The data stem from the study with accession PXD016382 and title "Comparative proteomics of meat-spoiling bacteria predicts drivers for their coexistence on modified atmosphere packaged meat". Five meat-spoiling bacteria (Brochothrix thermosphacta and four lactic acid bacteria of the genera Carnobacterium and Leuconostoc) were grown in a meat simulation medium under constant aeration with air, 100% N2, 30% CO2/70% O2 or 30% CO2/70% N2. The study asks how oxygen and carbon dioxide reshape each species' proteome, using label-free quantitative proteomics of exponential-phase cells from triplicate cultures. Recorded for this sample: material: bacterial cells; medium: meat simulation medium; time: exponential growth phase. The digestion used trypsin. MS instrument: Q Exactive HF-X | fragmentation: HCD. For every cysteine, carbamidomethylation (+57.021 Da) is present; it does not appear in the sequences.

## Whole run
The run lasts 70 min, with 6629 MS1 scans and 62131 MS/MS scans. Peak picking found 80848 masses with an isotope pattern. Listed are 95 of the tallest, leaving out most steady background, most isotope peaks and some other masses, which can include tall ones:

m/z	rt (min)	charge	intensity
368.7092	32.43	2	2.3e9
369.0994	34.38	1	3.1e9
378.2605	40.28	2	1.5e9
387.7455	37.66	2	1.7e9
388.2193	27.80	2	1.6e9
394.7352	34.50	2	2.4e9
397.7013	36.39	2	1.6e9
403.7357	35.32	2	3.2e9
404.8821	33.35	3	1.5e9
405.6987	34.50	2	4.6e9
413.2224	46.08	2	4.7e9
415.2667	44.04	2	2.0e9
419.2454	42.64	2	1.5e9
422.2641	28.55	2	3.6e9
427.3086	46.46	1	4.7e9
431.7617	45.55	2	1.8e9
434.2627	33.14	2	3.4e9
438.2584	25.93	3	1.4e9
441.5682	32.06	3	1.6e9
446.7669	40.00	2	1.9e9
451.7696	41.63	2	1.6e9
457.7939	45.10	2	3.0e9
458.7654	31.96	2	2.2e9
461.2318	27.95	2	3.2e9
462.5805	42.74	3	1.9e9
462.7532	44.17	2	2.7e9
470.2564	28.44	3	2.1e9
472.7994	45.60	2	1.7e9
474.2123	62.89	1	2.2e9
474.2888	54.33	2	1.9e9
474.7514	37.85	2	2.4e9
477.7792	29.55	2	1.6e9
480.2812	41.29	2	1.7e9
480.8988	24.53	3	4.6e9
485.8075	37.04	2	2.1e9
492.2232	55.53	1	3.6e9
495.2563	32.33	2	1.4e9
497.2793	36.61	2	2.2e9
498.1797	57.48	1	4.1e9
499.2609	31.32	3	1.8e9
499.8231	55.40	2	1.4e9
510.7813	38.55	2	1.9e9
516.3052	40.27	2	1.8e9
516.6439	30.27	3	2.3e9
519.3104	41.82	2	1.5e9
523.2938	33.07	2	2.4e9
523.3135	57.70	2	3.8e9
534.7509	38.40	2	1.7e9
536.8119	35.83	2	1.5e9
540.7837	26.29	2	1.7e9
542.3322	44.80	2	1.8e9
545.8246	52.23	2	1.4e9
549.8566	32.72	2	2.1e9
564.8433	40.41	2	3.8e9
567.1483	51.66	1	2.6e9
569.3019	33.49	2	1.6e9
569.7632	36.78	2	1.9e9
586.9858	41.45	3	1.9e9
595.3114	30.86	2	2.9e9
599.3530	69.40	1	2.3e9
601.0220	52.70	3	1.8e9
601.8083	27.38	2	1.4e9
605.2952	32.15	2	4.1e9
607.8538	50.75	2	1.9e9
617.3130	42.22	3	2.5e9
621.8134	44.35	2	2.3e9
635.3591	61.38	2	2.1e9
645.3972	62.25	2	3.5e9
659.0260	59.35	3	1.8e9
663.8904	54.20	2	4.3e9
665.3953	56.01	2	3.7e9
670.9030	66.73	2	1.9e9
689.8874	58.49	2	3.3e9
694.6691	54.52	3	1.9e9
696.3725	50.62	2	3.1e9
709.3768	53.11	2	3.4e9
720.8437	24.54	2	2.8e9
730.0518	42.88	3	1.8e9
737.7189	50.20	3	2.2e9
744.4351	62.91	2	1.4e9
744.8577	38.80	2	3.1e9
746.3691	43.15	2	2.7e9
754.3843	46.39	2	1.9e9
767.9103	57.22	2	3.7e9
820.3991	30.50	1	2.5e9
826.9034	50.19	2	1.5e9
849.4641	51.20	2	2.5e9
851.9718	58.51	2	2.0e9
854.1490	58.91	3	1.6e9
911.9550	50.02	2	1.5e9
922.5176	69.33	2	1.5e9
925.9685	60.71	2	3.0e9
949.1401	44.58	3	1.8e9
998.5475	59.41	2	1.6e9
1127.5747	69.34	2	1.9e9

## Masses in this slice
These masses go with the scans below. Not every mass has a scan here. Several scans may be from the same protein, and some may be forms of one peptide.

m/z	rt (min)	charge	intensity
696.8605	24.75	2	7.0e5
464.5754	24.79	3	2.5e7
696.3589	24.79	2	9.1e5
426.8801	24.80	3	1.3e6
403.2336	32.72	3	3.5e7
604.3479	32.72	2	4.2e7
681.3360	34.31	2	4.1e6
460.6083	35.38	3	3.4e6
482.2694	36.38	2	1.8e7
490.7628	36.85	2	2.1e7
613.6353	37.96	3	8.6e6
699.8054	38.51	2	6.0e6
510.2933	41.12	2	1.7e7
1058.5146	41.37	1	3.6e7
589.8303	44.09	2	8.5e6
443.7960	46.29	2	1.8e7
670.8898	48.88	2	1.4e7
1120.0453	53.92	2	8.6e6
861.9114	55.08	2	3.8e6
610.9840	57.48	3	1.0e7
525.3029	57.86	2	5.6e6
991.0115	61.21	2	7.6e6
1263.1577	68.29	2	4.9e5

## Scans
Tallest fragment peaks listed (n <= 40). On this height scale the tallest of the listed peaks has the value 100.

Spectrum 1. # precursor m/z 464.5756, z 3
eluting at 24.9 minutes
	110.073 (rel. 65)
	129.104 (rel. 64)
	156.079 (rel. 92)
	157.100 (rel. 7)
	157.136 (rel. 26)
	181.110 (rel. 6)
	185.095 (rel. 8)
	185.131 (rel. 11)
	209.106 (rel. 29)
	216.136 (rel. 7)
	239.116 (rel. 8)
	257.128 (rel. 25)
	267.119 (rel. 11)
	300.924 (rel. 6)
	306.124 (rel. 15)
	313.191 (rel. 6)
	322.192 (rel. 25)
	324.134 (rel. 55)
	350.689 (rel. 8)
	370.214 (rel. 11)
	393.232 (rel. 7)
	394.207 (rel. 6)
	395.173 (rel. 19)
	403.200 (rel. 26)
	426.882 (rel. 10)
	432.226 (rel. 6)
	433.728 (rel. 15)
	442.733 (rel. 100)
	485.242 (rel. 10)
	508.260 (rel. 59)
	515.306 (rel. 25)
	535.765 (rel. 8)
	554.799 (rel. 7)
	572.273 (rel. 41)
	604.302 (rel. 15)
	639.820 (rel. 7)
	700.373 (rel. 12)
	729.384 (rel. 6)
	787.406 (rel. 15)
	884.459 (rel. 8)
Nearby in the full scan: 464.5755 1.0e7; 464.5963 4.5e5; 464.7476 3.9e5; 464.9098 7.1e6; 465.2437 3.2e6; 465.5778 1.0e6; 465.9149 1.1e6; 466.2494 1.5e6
Fragment ions: immonium H = 110.07, y1 = 156.08, internal-PS-CO = 157.10, a2 = 157.14, internal-AH-CO = 181.11, internal-PS = 185.10, b2 = 185.13, internal-AH = 209.11, internal-SK = 216.14, y2-H2O = 239.12, y2 = 257.13, internal-PSK = 313.19, b3 = 322.19, internal-HAD = 324.13, y6++ = 350.69, y3 = 370.21, b4 = 393.23, y7++ = 394.21, internal-AHAD = 395.17, y11+++ = 403.20, y12+++ = 426.88, y8-H2O++ = 433.73, y8++ = 442.73, y4 = 485.24, b5 = 508.26, y10++ = 535.77, y5 = 572.27, y11++ = 604.30, y12++ = 639.82, y6 = 700.37, y7 = 787.41, y8 = 884.46
Sequence: LAHADPSKSDITH
Match probability: 99%
Competing matches: none found
Source protein: Phosphatidylglycerophosphatase A (RAK27_00055, A0AAW9JU88)

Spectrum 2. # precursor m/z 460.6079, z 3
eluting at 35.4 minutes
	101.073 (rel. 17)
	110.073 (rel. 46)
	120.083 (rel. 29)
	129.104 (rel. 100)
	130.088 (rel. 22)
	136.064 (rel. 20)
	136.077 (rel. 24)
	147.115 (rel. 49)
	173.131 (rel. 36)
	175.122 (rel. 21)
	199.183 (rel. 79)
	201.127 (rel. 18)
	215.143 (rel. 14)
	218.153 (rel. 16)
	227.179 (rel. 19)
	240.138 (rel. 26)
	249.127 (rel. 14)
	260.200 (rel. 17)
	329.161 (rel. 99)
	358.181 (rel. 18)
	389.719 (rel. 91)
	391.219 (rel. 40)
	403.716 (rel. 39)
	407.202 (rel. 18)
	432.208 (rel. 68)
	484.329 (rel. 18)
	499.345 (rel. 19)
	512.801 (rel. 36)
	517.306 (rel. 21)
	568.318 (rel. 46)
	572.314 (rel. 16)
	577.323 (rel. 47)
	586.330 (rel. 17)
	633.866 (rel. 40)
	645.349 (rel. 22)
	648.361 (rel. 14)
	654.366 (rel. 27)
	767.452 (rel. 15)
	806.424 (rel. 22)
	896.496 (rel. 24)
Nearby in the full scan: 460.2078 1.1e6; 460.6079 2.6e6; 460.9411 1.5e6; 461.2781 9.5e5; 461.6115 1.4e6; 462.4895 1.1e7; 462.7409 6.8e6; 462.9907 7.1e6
Fragment ions: immonium Q = 101.07, immonium H = 110.07, y1-H2O = 129.10, y1-NH3 = 130.09, y1 = 147.12, a2 = 199.18, b2 = 227.18, y2 = 260.20, y8++ = 512.80, y4 = 517.31, y9-H2O++ = 568.32, y9++ = 577.32, y10++ = 633.87, y5 = 654.37, y6 = 767.45, y7 = 896.50
Sequence: LLEKEIHEQLK
Match probability: 99%
Competing matches: none found
Source protein: DNA repair protein RecN (recN, A0AAW9JNX6)

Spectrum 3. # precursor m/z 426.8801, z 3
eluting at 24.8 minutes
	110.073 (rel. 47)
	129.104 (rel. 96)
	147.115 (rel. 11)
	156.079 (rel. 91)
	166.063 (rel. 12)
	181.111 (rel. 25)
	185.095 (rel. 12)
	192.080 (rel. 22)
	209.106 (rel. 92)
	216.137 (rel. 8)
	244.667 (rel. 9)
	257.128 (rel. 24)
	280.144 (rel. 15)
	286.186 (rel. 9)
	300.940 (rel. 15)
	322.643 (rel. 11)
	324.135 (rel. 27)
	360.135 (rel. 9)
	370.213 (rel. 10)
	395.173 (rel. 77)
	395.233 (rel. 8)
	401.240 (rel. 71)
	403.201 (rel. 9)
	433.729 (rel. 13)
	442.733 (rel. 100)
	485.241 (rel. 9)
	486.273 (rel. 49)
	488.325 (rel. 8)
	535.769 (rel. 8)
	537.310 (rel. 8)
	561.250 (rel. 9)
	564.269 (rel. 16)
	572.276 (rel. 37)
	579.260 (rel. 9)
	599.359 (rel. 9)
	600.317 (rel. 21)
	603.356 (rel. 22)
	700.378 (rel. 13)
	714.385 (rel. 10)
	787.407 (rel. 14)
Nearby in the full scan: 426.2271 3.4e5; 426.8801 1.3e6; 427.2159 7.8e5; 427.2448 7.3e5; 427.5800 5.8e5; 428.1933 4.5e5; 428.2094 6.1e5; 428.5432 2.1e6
Compared with scan 1, this peptide measures about 113.09 Da lighter. The two peak together, so the shorter may have broken off the longer in the ion source. Recurring here: scan 1's y3, y4, y5, y6, y7, y8++, y10++ and y11+++. Shifted by that mass: scan 1's b3 to 209.11 (b2 here), b4 to 280.14 (b3 here), b5 to 395.17 (b4 here).
Fragment ions: immonium H = 110.07, y1 = 156.08, a2 = 181.11, internal-PS = 185.10, b2 = 209.11, internal-SK = 216.14, y2 = 257.13, b3 = 280.14, internal-HAD = 324.14, y3 = 370.21, b4 = 395.17, y11+++ = 403.20, y8-H2O++ = 433.73, y8++ = 442.73, y4 = 485.24, y10++ = 535.77, b6-H2O = 561.25, y5 = 572.28, b6 = 579.26, y6 = 700.38, y7 = 787.41
Sequence: AHADPSKSDITH
Match probability: 99%
Competing matches: none found
Source protein: Phosphatidylglycerophosphatase A (RAK27_00055, A0AAW9JU88)

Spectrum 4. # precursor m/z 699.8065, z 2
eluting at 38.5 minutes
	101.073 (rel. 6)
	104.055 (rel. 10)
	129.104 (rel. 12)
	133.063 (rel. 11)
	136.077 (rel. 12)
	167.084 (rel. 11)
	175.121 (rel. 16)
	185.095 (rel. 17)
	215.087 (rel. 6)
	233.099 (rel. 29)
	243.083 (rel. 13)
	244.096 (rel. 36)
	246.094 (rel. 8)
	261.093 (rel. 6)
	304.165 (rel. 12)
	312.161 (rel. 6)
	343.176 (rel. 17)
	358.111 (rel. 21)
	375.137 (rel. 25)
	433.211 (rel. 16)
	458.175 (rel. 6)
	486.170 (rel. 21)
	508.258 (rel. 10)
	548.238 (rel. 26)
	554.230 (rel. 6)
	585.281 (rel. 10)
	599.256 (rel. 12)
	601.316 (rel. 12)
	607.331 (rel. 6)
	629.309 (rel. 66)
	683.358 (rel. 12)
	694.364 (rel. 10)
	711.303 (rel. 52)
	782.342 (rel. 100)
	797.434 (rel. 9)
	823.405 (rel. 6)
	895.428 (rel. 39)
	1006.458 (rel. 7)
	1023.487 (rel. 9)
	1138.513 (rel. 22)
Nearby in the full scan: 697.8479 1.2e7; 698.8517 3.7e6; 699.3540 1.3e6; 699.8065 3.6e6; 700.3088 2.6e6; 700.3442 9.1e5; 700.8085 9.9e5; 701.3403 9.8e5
Fragment ions: immonium Q = 101.07, immonium M = 104.06, immonium Y = 136.08, y1 = 175.12, a2 = 233.10, b2-H2O = 243.08, internal-DQ = 244.10, b2 = 261.09, y2 = 304.17, b3-H2O = 358.11, internal-MDQ = 375.14, y3 = 433.21, b4-H2O = 486.17, y4 = 548.24, b5-H2O = 599.26, y5 = 711.30, y6 = 782.34, y7 = 895.43, y8-NH3 = 1006.46, y8 = 1023.49, y9 = 1138.51
Sequence: EMDQLAYDEER
Match probability: 99%
Competing matches: none found
Source protein: DNA repair protein RecN (recN, A0AAW9JNX6)

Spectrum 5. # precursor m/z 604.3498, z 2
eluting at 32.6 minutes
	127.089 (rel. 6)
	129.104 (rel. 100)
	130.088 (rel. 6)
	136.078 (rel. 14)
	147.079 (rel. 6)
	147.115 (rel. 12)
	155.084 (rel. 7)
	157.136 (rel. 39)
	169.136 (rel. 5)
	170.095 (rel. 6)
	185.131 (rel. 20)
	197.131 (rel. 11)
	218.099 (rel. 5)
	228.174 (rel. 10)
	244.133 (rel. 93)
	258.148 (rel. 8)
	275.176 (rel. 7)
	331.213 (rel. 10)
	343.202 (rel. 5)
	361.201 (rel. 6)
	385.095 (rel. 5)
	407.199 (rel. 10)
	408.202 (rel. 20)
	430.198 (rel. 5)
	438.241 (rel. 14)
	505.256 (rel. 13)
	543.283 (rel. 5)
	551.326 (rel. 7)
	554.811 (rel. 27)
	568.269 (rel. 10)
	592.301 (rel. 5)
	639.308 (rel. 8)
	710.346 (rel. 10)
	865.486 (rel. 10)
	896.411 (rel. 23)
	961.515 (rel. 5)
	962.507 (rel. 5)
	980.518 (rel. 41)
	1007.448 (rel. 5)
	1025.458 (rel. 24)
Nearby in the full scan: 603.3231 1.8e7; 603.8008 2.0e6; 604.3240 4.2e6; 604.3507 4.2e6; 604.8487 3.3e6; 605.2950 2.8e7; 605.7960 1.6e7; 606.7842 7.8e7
Fragment ions: y1-H2O = 129.10, y1-NH3 = 130.09, immonium Y = 136.08, y1 = 147.12, b2 = 228.17, y2-NH3 = 258.15, y2 = 275.18, b3 = 343.20, internal-DSNL = 430.20, y3 = 438.24, y4 = 551.33, y9++ = 554.81, y7 = 865.49, y8-H2O = 962.51, y8 = 980.52
Sequence: VKDSNLLYQK
Match probability: 90%
Competing matches: none found
Source protein: Phosphatidylglycerophosphatase A (RAK27_00055, A0AAW9JU88)
Another precursor seems to contribute: ALEGEAAYEEK [z=2] - b2 = 185.13, y4 = 568.27, y5 = 639.31, y6 = 710.35, y8 = 896.41, y9 = 1025.46

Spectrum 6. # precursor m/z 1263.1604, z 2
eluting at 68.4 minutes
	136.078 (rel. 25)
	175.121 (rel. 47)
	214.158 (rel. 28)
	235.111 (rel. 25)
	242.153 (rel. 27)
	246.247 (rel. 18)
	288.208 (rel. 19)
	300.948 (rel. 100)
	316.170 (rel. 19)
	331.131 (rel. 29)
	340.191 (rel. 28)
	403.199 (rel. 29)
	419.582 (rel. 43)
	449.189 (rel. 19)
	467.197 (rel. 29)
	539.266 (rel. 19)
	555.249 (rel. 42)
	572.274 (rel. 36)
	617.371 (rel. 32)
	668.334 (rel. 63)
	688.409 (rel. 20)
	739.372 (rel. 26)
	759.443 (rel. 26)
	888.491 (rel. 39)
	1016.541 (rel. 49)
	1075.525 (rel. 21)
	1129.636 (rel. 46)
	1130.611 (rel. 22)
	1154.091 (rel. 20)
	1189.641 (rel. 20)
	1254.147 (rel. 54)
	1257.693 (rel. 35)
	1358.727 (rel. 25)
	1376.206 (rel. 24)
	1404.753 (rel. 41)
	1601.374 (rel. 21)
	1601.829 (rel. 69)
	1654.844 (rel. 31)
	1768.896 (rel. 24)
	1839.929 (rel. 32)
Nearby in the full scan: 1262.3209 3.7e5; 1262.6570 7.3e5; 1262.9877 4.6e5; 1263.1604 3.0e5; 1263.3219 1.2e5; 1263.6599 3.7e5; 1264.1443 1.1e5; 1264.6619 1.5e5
Fragment ions: immonium Y = 136.08, y1 = 175.12, a2 = 214.16, b2 = 242.15, y2 = 288.21, b5-NH3 = 555.25, b5 = 572.27, y5 = 617.37, b6-NH3 = 668.33, y6 = 688.41, b7-NH3 = 739.37, y7 = 759.44, y8 = 888.49, y9 = 1016.54, y10 = 1129.64, precursor-NH3++ = 1254.15, y11 = 1257.69, y12 = 1404.75, y14 = 1654.84, y15 = 1768.90, y16 = 1839.93
Sequence: QISENIANSYFQLQEAASEILR selected as M+1
Match probability: 99%
Competing matches: none found
Source protein: DNA repair protein RecN (recN, A0AAW9JNX6)

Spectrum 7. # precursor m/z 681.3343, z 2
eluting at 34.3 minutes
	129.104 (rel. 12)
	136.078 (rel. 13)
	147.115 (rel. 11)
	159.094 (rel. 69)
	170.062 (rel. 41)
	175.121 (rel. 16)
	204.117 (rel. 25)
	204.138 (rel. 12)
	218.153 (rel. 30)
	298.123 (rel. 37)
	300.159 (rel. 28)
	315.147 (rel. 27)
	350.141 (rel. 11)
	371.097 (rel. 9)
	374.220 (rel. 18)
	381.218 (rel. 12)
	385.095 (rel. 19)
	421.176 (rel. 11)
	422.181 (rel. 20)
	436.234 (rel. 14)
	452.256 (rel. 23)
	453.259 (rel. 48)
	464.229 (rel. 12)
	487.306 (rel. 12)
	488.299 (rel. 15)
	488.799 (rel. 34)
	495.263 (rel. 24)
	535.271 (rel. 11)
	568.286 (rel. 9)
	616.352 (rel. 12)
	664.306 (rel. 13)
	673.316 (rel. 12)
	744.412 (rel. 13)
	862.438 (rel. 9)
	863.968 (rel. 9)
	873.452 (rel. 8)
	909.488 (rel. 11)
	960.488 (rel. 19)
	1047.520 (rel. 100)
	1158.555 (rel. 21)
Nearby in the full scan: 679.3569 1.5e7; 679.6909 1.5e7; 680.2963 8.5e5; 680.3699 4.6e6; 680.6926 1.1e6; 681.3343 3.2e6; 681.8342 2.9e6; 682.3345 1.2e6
Fragment ions: immonium W = 159.09, y1 = 175.12, b2-NH3 = 298.12, b2 = 315.15, y3 = 374.22, y4 = 487.31, y5 = 616.35, y6 = 744.41, y7 = 873.45, y8 = 960.49, y9 = 1047.52, y10-NH3 = 1158.56
Sequence: WQSSEQELAQR
Match probability: 99%
Competing matches: none found
Source protein: DNA repair protein RecN (recN, A0AAW9JNX6)

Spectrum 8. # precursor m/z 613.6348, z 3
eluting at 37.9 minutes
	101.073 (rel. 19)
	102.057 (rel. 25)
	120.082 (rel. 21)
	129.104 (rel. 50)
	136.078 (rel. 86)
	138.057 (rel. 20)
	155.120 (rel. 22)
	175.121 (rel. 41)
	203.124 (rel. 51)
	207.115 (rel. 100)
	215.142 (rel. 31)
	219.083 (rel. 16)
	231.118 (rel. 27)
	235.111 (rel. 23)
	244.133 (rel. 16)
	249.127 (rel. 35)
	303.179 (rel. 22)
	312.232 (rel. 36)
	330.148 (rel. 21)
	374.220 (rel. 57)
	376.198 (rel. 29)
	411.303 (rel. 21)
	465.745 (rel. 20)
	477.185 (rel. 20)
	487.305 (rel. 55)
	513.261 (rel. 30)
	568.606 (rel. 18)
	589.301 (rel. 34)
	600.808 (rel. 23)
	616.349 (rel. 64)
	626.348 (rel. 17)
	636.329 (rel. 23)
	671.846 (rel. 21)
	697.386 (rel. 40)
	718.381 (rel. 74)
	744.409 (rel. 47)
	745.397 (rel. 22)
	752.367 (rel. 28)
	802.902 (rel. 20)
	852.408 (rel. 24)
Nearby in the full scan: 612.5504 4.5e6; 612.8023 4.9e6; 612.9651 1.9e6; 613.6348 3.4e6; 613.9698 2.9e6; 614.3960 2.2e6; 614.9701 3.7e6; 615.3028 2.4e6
Against scan 7, this peptide measures about 477.23 Da heavier. Recurring here: scan 7's y1, y3, y4, y5 and y6.
Fragment ions: immonium Q = 101.07, immonium E = 102.06, immonium Y = 136.08, y1 = 175.12, a2 = 207.12, b2 = 235.11, y2 = 303.18, y3 = 374.22, y4 = 487.31, y5 = 616.35, y6 = 744.41, y13++ = 802.90
Sequence: AYDKWQSSEQELAQR
Match probability: 99%
Competing matches: none found
Source protein: DNA repair protein RecN (recN, A0AAW9JNX6)
Another precursor seems to contribute: EFAM[Oxidation]AAAM[Oxidation]NGIALHGGSR [z=3] - y4 = 376.20, y5 = 513.26, y6 = 626.35, y7 = 697.39

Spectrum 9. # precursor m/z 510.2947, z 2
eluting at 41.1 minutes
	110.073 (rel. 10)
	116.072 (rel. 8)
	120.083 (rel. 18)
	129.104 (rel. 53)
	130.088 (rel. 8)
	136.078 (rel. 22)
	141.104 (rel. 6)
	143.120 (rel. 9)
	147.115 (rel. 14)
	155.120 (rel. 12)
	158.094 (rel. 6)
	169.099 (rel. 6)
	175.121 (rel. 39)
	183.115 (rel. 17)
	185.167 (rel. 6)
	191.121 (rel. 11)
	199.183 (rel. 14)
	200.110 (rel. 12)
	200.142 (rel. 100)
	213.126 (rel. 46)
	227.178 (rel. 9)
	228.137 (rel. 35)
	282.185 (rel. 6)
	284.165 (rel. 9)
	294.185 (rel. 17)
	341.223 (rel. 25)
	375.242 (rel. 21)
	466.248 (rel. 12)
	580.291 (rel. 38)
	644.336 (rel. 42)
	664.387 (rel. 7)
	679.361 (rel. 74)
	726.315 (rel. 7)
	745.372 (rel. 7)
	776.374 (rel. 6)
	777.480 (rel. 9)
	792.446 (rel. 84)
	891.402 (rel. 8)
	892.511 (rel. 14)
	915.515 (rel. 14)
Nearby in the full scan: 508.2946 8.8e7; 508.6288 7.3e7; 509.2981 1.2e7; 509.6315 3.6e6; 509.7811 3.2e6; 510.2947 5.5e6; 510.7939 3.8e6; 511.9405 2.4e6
Fragment ions: immonium Y = 136.08, y1-NH3 = 158.09, y1 = 175.12, internal-LL-CO = 199.18, a2 = 200.14, internal-LL = 227.18, b2 = 228.14, b3 = 341.22, y3 = 466.25, y4 = 580.29, y5 = 679.36, y6 = 792.45
Sequence: NLLVNYQR
Match probability: 99%
Competing matches: none found
Source protein: DNA repair protein RecN (recN, A0AAW9JNX6)

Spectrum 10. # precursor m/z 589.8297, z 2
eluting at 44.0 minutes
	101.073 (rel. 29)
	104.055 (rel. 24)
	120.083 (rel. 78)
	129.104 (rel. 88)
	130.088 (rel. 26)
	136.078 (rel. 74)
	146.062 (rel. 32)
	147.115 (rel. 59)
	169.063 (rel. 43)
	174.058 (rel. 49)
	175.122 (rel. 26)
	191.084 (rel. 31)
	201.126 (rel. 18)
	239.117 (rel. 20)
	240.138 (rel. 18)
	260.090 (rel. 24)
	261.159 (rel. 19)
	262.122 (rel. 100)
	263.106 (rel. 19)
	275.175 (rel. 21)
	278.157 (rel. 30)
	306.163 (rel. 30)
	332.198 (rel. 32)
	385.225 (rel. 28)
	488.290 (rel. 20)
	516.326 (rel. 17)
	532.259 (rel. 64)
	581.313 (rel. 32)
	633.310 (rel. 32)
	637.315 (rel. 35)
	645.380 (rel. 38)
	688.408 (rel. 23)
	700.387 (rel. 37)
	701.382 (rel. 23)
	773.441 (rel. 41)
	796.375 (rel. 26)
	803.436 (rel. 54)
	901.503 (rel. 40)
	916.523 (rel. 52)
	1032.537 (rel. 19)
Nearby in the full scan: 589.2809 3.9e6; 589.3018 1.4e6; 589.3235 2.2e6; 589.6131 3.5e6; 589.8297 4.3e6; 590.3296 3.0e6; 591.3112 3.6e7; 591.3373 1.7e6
Fragment ions: immonium Q = 101.07, immonium M = 104.06, immonium F = 120.08, y1-H2O = 129.10, y1-NH3 = 130.09, y1 = 147.12, y2 = 278.16, b3 = 385.23, precursor-NH3++ = 581.31, b5 = 645.38, b6 = 773.44, b7 = 901.50, b8 = 1032.54
Sequence: RLDFIQQMK
Match probability: 99%
Competing matches: none found
Source protein: DNA repair protein RecN (recN, A0AAW9JNX6)
Another precursor seems to contribute: THNQGVFDAYTPEMR [z=3] - y1 = 175.12, b2 = 239.12, y2 = 306.16, y4 = 532.26, y5 = 633.31, b6 = 637.32, y6 = 796.38

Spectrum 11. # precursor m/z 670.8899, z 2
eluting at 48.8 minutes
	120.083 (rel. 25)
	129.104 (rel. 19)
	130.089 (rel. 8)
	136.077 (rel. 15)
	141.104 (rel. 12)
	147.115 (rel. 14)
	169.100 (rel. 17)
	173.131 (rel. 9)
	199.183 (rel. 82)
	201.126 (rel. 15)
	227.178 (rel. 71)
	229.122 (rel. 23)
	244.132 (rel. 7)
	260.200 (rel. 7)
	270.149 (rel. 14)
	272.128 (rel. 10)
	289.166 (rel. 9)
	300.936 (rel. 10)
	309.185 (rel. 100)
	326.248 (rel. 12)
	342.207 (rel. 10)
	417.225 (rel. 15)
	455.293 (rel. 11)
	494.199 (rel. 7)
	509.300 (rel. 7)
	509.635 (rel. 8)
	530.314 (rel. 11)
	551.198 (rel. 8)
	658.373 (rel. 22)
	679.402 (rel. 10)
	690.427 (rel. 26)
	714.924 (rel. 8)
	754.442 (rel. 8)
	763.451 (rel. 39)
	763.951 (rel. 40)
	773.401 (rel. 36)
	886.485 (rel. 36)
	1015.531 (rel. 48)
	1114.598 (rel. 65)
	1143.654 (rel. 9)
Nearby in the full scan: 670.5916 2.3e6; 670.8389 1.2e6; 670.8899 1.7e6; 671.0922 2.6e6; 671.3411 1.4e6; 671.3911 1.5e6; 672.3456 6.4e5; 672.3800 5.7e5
Fragment ions: a2 = 199.18, internal-VE-CO = 201.13, b2 = 227.18, internal-VE = 229.12, y2 = 289.17, b3 = 326.25, internal-IVE = 342.21, y3 = 417.23, b4 = 455.29, y4 = 530.31, y5 = 658.37, y6 = 773.40, y7 = 886.49, y8 = 1015.53, y9 = 1114.60
Sequence: IIVELDQIQNR
Match probability: 99%
Competing matches: none found
Source protein: DNA repair protein RecN (recN, A0AAW9JNX6)

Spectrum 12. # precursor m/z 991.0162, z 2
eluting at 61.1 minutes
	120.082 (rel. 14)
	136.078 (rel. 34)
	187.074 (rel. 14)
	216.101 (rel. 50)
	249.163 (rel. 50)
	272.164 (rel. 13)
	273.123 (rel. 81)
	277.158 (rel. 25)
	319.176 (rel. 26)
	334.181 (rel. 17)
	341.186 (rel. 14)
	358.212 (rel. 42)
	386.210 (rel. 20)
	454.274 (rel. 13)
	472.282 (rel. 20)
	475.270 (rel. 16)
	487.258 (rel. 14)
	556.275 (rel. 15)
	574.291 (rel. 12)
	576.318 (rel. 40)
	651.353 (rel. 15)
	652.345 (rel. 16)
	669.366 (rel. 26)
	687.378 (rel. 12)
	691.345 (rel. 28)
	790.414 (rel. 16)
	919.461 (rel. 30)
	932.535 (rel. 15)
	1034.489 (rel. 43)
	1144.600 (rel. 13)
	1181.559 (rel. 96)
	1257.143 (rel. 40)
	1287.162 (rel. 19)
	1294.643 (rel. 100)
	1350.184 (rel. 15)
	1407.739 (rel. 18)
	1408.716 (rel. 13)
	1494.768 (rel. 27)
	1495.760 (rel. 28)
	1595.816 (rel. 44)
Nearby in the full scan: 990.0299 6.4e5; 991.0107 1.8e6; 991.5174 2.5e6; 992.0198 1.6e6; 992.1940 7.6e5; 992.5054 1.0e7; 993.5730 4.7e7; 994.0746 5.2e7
Fragment ions: immonium F = 120.08, b2 = 216.10, internal-GIT = 272.16, b3 = 273.12, y3 = 319.18, a4 = 358.21, b4 = 386.21, y5 = 475.27, b5 = 487.26, b6-H2O = 556.28, b6 = 574.29, y6 = 576.32, b7-H2O = 669.37, b7 = 687.38, y7 = 691.35, y8 = 790.41, y9 = 919.46, y10 = 1034.49, y11 = 1181.56, y12 = 1294.64, y13 = 1407.74, y14 = 1494.77, y14 iso1 = 1495.76, y15 = 1595.82
Sequence: SQGITSIIFDEVDTGVSGR
Match probability: 99%
Competing matches: none found
Source protein: DNA repair protein RecN (recN, A0AAW9JNX6)

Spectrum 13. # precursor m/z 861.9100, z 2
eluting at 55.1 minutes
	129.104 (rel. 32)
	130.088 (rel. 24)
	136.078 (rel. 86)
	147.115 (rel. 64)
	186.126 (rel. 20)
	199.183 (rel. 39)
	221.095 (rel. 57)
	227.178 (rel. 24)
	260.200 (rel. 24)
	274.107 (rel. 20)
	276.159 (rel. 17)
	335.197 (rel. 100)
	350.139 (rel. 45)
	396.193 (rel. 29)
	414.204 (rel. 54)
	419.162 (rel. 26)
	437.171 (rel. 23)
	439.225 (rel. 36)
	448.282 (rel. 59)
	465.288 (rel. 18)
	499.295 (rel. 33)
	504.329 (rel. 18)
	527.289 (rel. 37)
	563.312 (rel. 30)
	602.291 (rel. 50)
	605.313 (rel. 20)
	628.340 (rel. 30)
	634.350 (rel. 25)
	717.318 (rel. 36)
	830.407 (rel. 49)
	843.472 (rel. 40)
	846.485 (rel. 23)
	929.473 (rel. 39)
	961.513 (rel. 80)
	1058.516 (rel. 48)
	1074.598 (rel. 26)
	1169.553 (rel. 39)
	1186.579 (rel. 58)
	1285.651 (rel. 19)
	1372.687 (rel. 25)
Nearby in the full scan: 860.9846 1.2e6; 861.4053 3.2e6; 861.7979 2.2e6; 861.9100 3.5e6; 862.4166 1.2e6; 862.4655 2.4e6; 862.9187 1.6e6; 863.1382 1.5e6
Fragment ions: y1-H2O = 129.10, y1-NH3 = 130.09, immonium Y = 136.08, y1 = 147.12, b2 = 221.10, internal-GES = 274.11, y2 = 276.16, b3 = 350.14, b4-H2O = 419.16, b4 = 437.17, y3 = 439.23, y4 = 602.29, y5 = 717.32, y6 = 830.41, y7 = 929.47, y8 = 1058.52, y9-NH3 = 1169.55, y9 = 1186.58, y10 = 1285.65, y11 = 1372.69
Sequence: YGESVQEVLDYYEK selected as M+1
Match probability: 99%
Competing matches: none found
Source protein: DNA repair protein RecN (recN, A0AAW9JNX6)

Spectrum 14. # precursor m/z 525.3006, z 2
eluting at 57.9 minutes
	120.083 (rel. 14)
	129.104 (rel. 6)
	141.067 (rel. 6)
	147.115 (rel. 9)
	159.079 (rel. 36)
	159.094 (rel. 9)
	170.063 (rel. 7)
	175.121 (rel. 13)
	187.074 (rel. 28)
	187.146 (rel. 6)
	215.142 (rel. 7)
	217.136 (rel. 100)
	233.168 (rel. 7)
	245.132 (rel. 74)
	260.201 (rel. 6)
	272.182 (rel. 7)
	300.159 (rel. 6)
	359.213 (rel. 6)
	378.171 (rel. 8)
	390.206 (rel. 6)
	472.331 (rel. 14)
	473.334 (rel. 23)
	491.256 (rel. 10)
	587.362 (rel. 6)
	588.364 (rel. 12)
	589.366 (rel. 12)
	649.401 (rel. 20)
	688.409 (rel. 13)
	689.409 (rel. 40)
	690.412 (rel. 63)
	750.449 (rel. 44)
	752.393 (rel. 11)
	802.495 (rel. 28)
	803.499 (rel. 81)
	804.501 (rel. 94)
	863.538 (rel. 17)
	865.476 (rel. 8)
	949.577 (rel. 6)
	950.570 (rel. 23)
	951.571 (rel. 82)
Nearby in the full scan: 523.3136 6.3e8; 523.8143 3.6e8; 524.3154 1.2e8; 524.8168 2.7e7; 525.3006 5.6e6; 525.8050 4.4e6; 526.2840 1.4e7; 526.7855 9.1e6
Fragment ions: immonium F = 120.08, y1-H2O = 129.10, y1 = 147.12, a2 = 159.08, b2 = 187.07, y2 = 260.20, b3 = 300.16, y5 = 649.40, y6 = 750.45, y7 = 863.54
Sequence: DALTFELLK
Match probability: 90%
Competing matches: none found
Source protein: DNA repair protein RecN (recN, A0AAW9JNX6)

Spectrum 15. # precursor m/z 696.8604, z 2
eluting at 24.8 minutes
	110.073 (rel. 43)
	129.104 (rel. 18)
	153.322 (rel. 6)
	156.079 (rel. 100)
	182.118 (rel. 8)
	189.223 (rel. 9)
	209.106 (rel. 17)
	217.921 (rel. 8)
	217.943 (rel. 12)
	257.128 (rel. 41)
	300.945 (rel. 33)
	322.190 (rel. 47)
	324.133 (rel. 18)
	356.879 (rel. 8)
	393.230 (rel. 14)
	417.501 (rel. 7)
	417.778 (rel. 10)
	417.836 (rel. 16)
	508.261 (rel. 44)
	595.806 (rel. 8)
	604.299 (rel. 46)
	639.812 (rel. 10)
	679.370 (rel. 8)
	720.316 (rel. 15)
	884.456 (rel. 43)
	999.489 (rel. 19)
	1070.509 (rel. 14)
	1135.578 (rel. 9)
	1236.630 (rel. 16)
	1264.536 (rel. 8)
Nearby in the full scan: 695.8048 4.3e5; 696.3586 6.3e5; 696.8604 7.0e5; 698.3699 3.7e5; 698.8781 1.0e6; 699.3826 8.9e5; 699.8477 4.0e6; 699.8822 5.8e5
Fragment ions: immonium H = 110.07, y1 = 156.08, internal-AH = 209.11, y2 = 257.13, b3 = 322.19, internal-HAD = 324.13, b4 = 393.23, b5 = 508.26, y11++ = 604.30, y12++ = 639.81, y8 = 884.46, y9 = 999.49, y10 = 1070.51, b11 = 1135.58, b12 = 1236.63
Sequence: LAHADPSKSDITH selected as M+1
Match probability: 99%
Competing matches: none found
Source protein: Phosphatidylglycerophosphatase A (RAK27_00055, A0AAW9JU88)

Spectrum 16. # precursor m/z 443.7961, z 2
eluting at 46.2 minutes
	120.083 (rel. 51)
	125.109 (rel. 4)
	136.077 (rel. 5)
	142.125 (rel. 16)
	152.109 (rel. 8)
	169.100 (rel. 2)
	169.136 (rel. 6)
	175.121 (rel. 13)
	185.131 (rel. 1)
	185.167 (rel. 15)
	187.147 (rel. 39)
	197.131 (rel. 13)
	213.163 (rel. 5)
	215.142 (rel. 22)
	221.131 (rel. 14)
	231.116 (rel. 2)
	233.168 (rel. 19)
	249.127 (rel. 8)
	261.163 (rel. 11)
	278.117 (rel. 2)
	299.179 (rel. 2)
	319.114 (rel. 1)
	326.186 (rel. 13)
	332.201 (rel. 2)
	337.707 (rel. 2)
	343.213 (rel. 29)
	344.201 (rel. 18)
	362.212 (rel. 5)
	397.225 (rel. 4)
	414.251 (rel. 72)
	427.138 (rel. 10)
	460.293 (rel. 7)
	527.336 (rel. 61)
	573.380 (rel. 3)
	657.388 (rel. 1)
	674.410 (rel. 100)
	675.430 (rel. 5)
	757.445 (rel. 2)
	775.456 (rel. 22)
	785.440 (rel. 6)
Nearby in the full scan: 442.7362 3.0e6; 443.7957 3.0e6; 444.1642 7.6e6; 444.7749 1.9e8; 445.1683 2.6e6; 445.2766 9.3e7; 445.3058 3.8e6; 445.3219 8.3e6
Fragment ions: y1 = 175.12, a2 = 185.17, b2 = 213.16, y4 = 460.29, y5 = 573.38
Sequence: LVTIATLR
Match probability: 98%
Competing matches: none found
Source protein: DNA repair protein RecN (recN, A0AAW9JNX6)
Another precursor seems to contribute: LTFLAPAR [z=2] - b2 = 215.14, y3 = 343.21, b3 = 362.21, y4 = 414.25, y5 = 527.34, y6 = 674.41, y7 = 775.46

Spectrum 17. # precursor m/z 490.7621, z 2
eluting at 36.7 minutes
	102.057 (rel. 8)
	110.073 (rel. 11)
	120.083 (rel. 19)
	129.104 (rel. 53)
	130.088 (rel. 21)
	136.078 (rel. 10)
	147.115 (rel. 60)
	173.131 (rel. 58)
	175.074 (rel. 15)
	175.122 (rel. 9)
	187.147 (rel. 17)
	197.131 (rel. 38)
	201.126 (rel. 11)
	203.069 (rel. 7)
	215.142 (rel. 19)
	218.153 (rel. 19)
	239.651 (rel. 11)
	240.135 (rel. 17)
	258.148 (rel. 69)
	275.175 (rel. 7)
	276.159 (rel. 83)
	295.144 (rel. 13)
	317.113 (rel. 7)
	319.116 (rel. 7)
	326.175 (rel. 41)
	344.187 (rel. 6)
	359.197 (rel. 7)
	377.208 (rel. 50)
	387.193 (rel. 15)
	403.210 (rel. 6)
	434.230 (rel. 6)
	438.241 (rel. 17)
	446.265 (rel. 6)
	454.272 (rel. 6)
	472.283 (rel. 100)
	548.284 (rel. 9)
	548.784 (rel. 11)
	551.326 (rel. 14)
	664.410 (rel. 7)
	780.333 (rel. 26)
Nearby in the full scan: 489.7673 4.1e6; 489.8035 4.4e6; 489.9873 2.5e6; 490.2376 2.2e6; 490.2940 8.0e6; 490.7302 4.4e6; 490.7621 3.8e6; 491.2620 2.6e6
Compared with scan 5, this peptide measures about 227.18 Da lighter. Shared peaks include that scan's y1, y2, y3 and y4.
Fragment ions: y1-H2O = 129.10, y1-NH3 = 130.09, immonium Y = 136.08, y1 = 147.12, a2 = 175.07, b2 = 203.07, y2-NH3 = 258.15, y2 = 275.18, b3 = 317.11, y3 = 438.24, y4 = 551.33, y5 = 664.41
Sequence: DSNLLYQK
Match probability: 99%
Competing matches: none found
Source protein: Phosphatidylglycerophosphatase A (RAK27_00055, A0AAW9JU88)

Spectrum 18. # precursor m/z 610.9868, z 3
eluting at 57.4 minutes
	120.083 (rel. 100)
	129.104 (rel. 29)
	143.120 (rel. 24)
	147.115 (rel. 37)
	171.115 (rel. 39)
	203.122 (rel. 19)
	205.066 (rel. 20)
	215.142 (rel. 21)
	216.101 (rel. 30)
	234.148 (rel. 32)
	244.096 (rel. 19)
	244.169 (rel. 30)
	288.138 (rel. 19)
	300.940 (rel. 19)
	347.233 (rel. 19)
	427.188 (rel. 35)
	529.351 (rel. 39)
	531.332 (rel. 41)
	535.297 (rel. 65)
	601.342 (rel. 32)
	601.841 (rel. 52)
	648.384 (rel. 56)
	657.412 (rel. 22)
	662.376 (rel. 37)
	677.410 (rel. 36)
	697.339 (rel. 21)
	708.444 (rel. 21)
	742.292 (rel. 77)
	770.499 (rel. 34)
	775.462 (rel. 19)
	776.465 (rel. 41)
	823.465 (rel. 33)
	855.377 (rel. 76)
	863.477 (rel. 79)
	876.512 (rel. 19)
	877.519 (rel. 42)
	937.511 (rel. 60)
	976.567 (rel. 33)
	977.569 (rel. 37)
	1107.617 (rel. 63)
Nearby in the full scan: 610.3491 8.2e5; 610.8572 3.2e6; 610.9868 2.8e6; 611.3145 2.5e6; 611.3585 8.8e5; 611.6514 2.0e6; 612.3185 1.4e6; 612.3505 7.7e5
Fragment ions: y1-H2O = 129.10, y1 = 147.12, y2 = 234.15, y3 = 347.23, y5 = 535.30, y11-NH3++ = 601.34, y6 = 648.38, b6 = 742.29, b7 = 855.38, y8 = 863.48, y9 = 976.57, y9 iso1 = 977.57
Sequence: ETHMNELISQLGMLSK
Match probability: 90%
Competing matches: none found
Source protein: DNA repair protein RecN (recN, A0AAW9JNX6)
Another precursor seems to contribute: DDLTLMGIVSR [z=2] - y5 = 531.33, y6 = 662.38, y7 = 775.46, y8 = 876.51

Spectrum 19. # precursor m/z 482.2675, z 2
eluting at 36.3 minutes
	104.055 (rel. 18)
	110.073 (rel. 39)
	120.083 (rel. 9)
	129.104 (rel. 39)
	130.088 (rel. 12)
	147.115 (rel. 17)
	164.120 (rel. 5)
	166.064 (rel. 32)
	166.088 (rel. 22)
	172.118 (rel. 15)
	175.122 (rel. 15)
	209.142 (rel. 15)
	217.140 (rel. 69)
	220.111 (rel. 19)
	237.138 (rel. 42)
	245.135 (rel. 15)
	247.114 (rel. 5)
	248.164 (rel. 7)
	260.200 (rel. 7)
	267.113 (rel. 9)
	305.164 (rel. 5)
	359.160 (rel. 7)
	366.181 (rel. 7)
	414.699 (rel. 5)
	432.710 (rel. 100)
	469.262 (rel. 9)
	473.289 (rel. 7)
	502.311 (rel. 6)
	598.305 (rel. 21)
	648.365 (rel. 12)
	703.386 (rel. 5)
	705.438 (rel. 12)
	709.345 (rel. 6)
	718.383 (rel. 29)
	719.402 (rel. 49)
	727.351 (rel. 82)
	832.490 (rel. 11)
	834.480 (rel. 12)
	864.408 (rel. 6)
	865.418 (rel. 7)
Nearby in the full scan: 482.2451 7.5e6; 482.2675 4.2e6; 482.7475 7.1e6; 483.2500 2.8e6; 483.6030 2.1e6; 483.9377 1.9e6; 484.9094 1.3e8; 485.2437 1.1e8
Fragment ions: immonium M = 104.06, y1-H2O = 129.10, y1-NH3 = 130.09, y1 = 147.12, a2 = 217.14, y4-NH3++ = 237.14, b2 = 245.14, y2 = 248.16, internal-AGTE = 359.16, y6 = 648.37, y7 = 719.40, y8 = 832.49
Sequence: MLAGTEITK
Match probability: 99%
Competing matches: none found
Source protein: DNA repair protein RecN (recN, A0AAW9JNX6)

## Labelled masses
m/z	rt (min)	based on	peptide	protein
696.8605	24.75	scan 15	LAHADPSKSDITH selected as M+1	Phosphatidylglycerophosphatase A (A0AAW9JU88)
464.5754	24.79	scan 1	LAHADPSKSDITH	Phosphatidylglycerophosphatase A (A0AAW9JU88)
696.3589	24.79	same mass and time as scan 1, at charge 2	LAHADPSKSDITH	Phosphatidylglycerophosphatase A (A0AAW9JU88)
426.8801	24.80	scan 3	AHADPSKSDITH	Phosphatidylglycerophosphatase A (A0AAW9JU88)
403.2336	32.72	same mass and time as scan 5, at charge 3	VKDSNLLYQK	Phosphatidylglycerophosphatase A (A0AAW9JU88)
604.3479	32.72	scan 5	VKDSNLLYQK	Phosphatidylglycerophosphatase A (A0AAW9JU88)
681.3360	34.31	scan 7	WQSSEQELAQR	recN
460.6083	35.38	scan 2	LLEKEIHEQLK	recN
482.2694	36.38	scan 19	MLAGTEITK	recN
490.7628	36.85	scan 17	DSNLLYQK	Phosphatidylglycerophosphatase A (A0AAW9JU88)
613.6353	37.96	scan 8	AYDKWQSSEQELAQR	recN
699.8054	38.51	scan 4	EMDQLAYDEER	recN
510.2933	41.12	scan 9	NLLVNYQR	recN
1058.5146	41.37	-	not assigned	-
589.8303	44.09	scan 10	RLDFIQQMK	recN
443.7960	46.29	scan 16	LVTIATLR	recN
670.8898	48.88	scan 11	IIVELDQIQNR	recN
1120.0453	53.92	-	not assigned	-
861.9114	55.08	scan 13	YGESVQEVLDYYEK selected as M+1	recN
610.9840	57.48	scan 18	ETHMNELISQLGMLSK	recN
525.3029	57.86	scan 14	DALTFELLK	recN
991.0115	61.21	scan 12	SQGITSIIFDEVDTGVSGR	recN
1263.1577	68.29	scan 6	QISENIANSYFQLQEAASEILR selected as M+1	recN

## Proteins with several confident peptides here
- Scans 1, 3, 5, 15 and 17: 4 peptides of Phosphatidylglycerophosphatase A (RAK27_00055, A0AAW9JU88). These scans cover residues 2-11 and 156-168 of its 168 residues.
- Scans 2, 4, 6, 7, 8, 9, 10, 11, 12, 13, 14, 16, 18 and 19: 14 peptides of DNA repair protein RecN (recN, A0AAW9JNX6). These scans cover residues 73-81, 112-119, 175-189, 218-225, 267-299, 306-314, 317-357, 376-386, 457-475 and 540-548 of its 571 residues.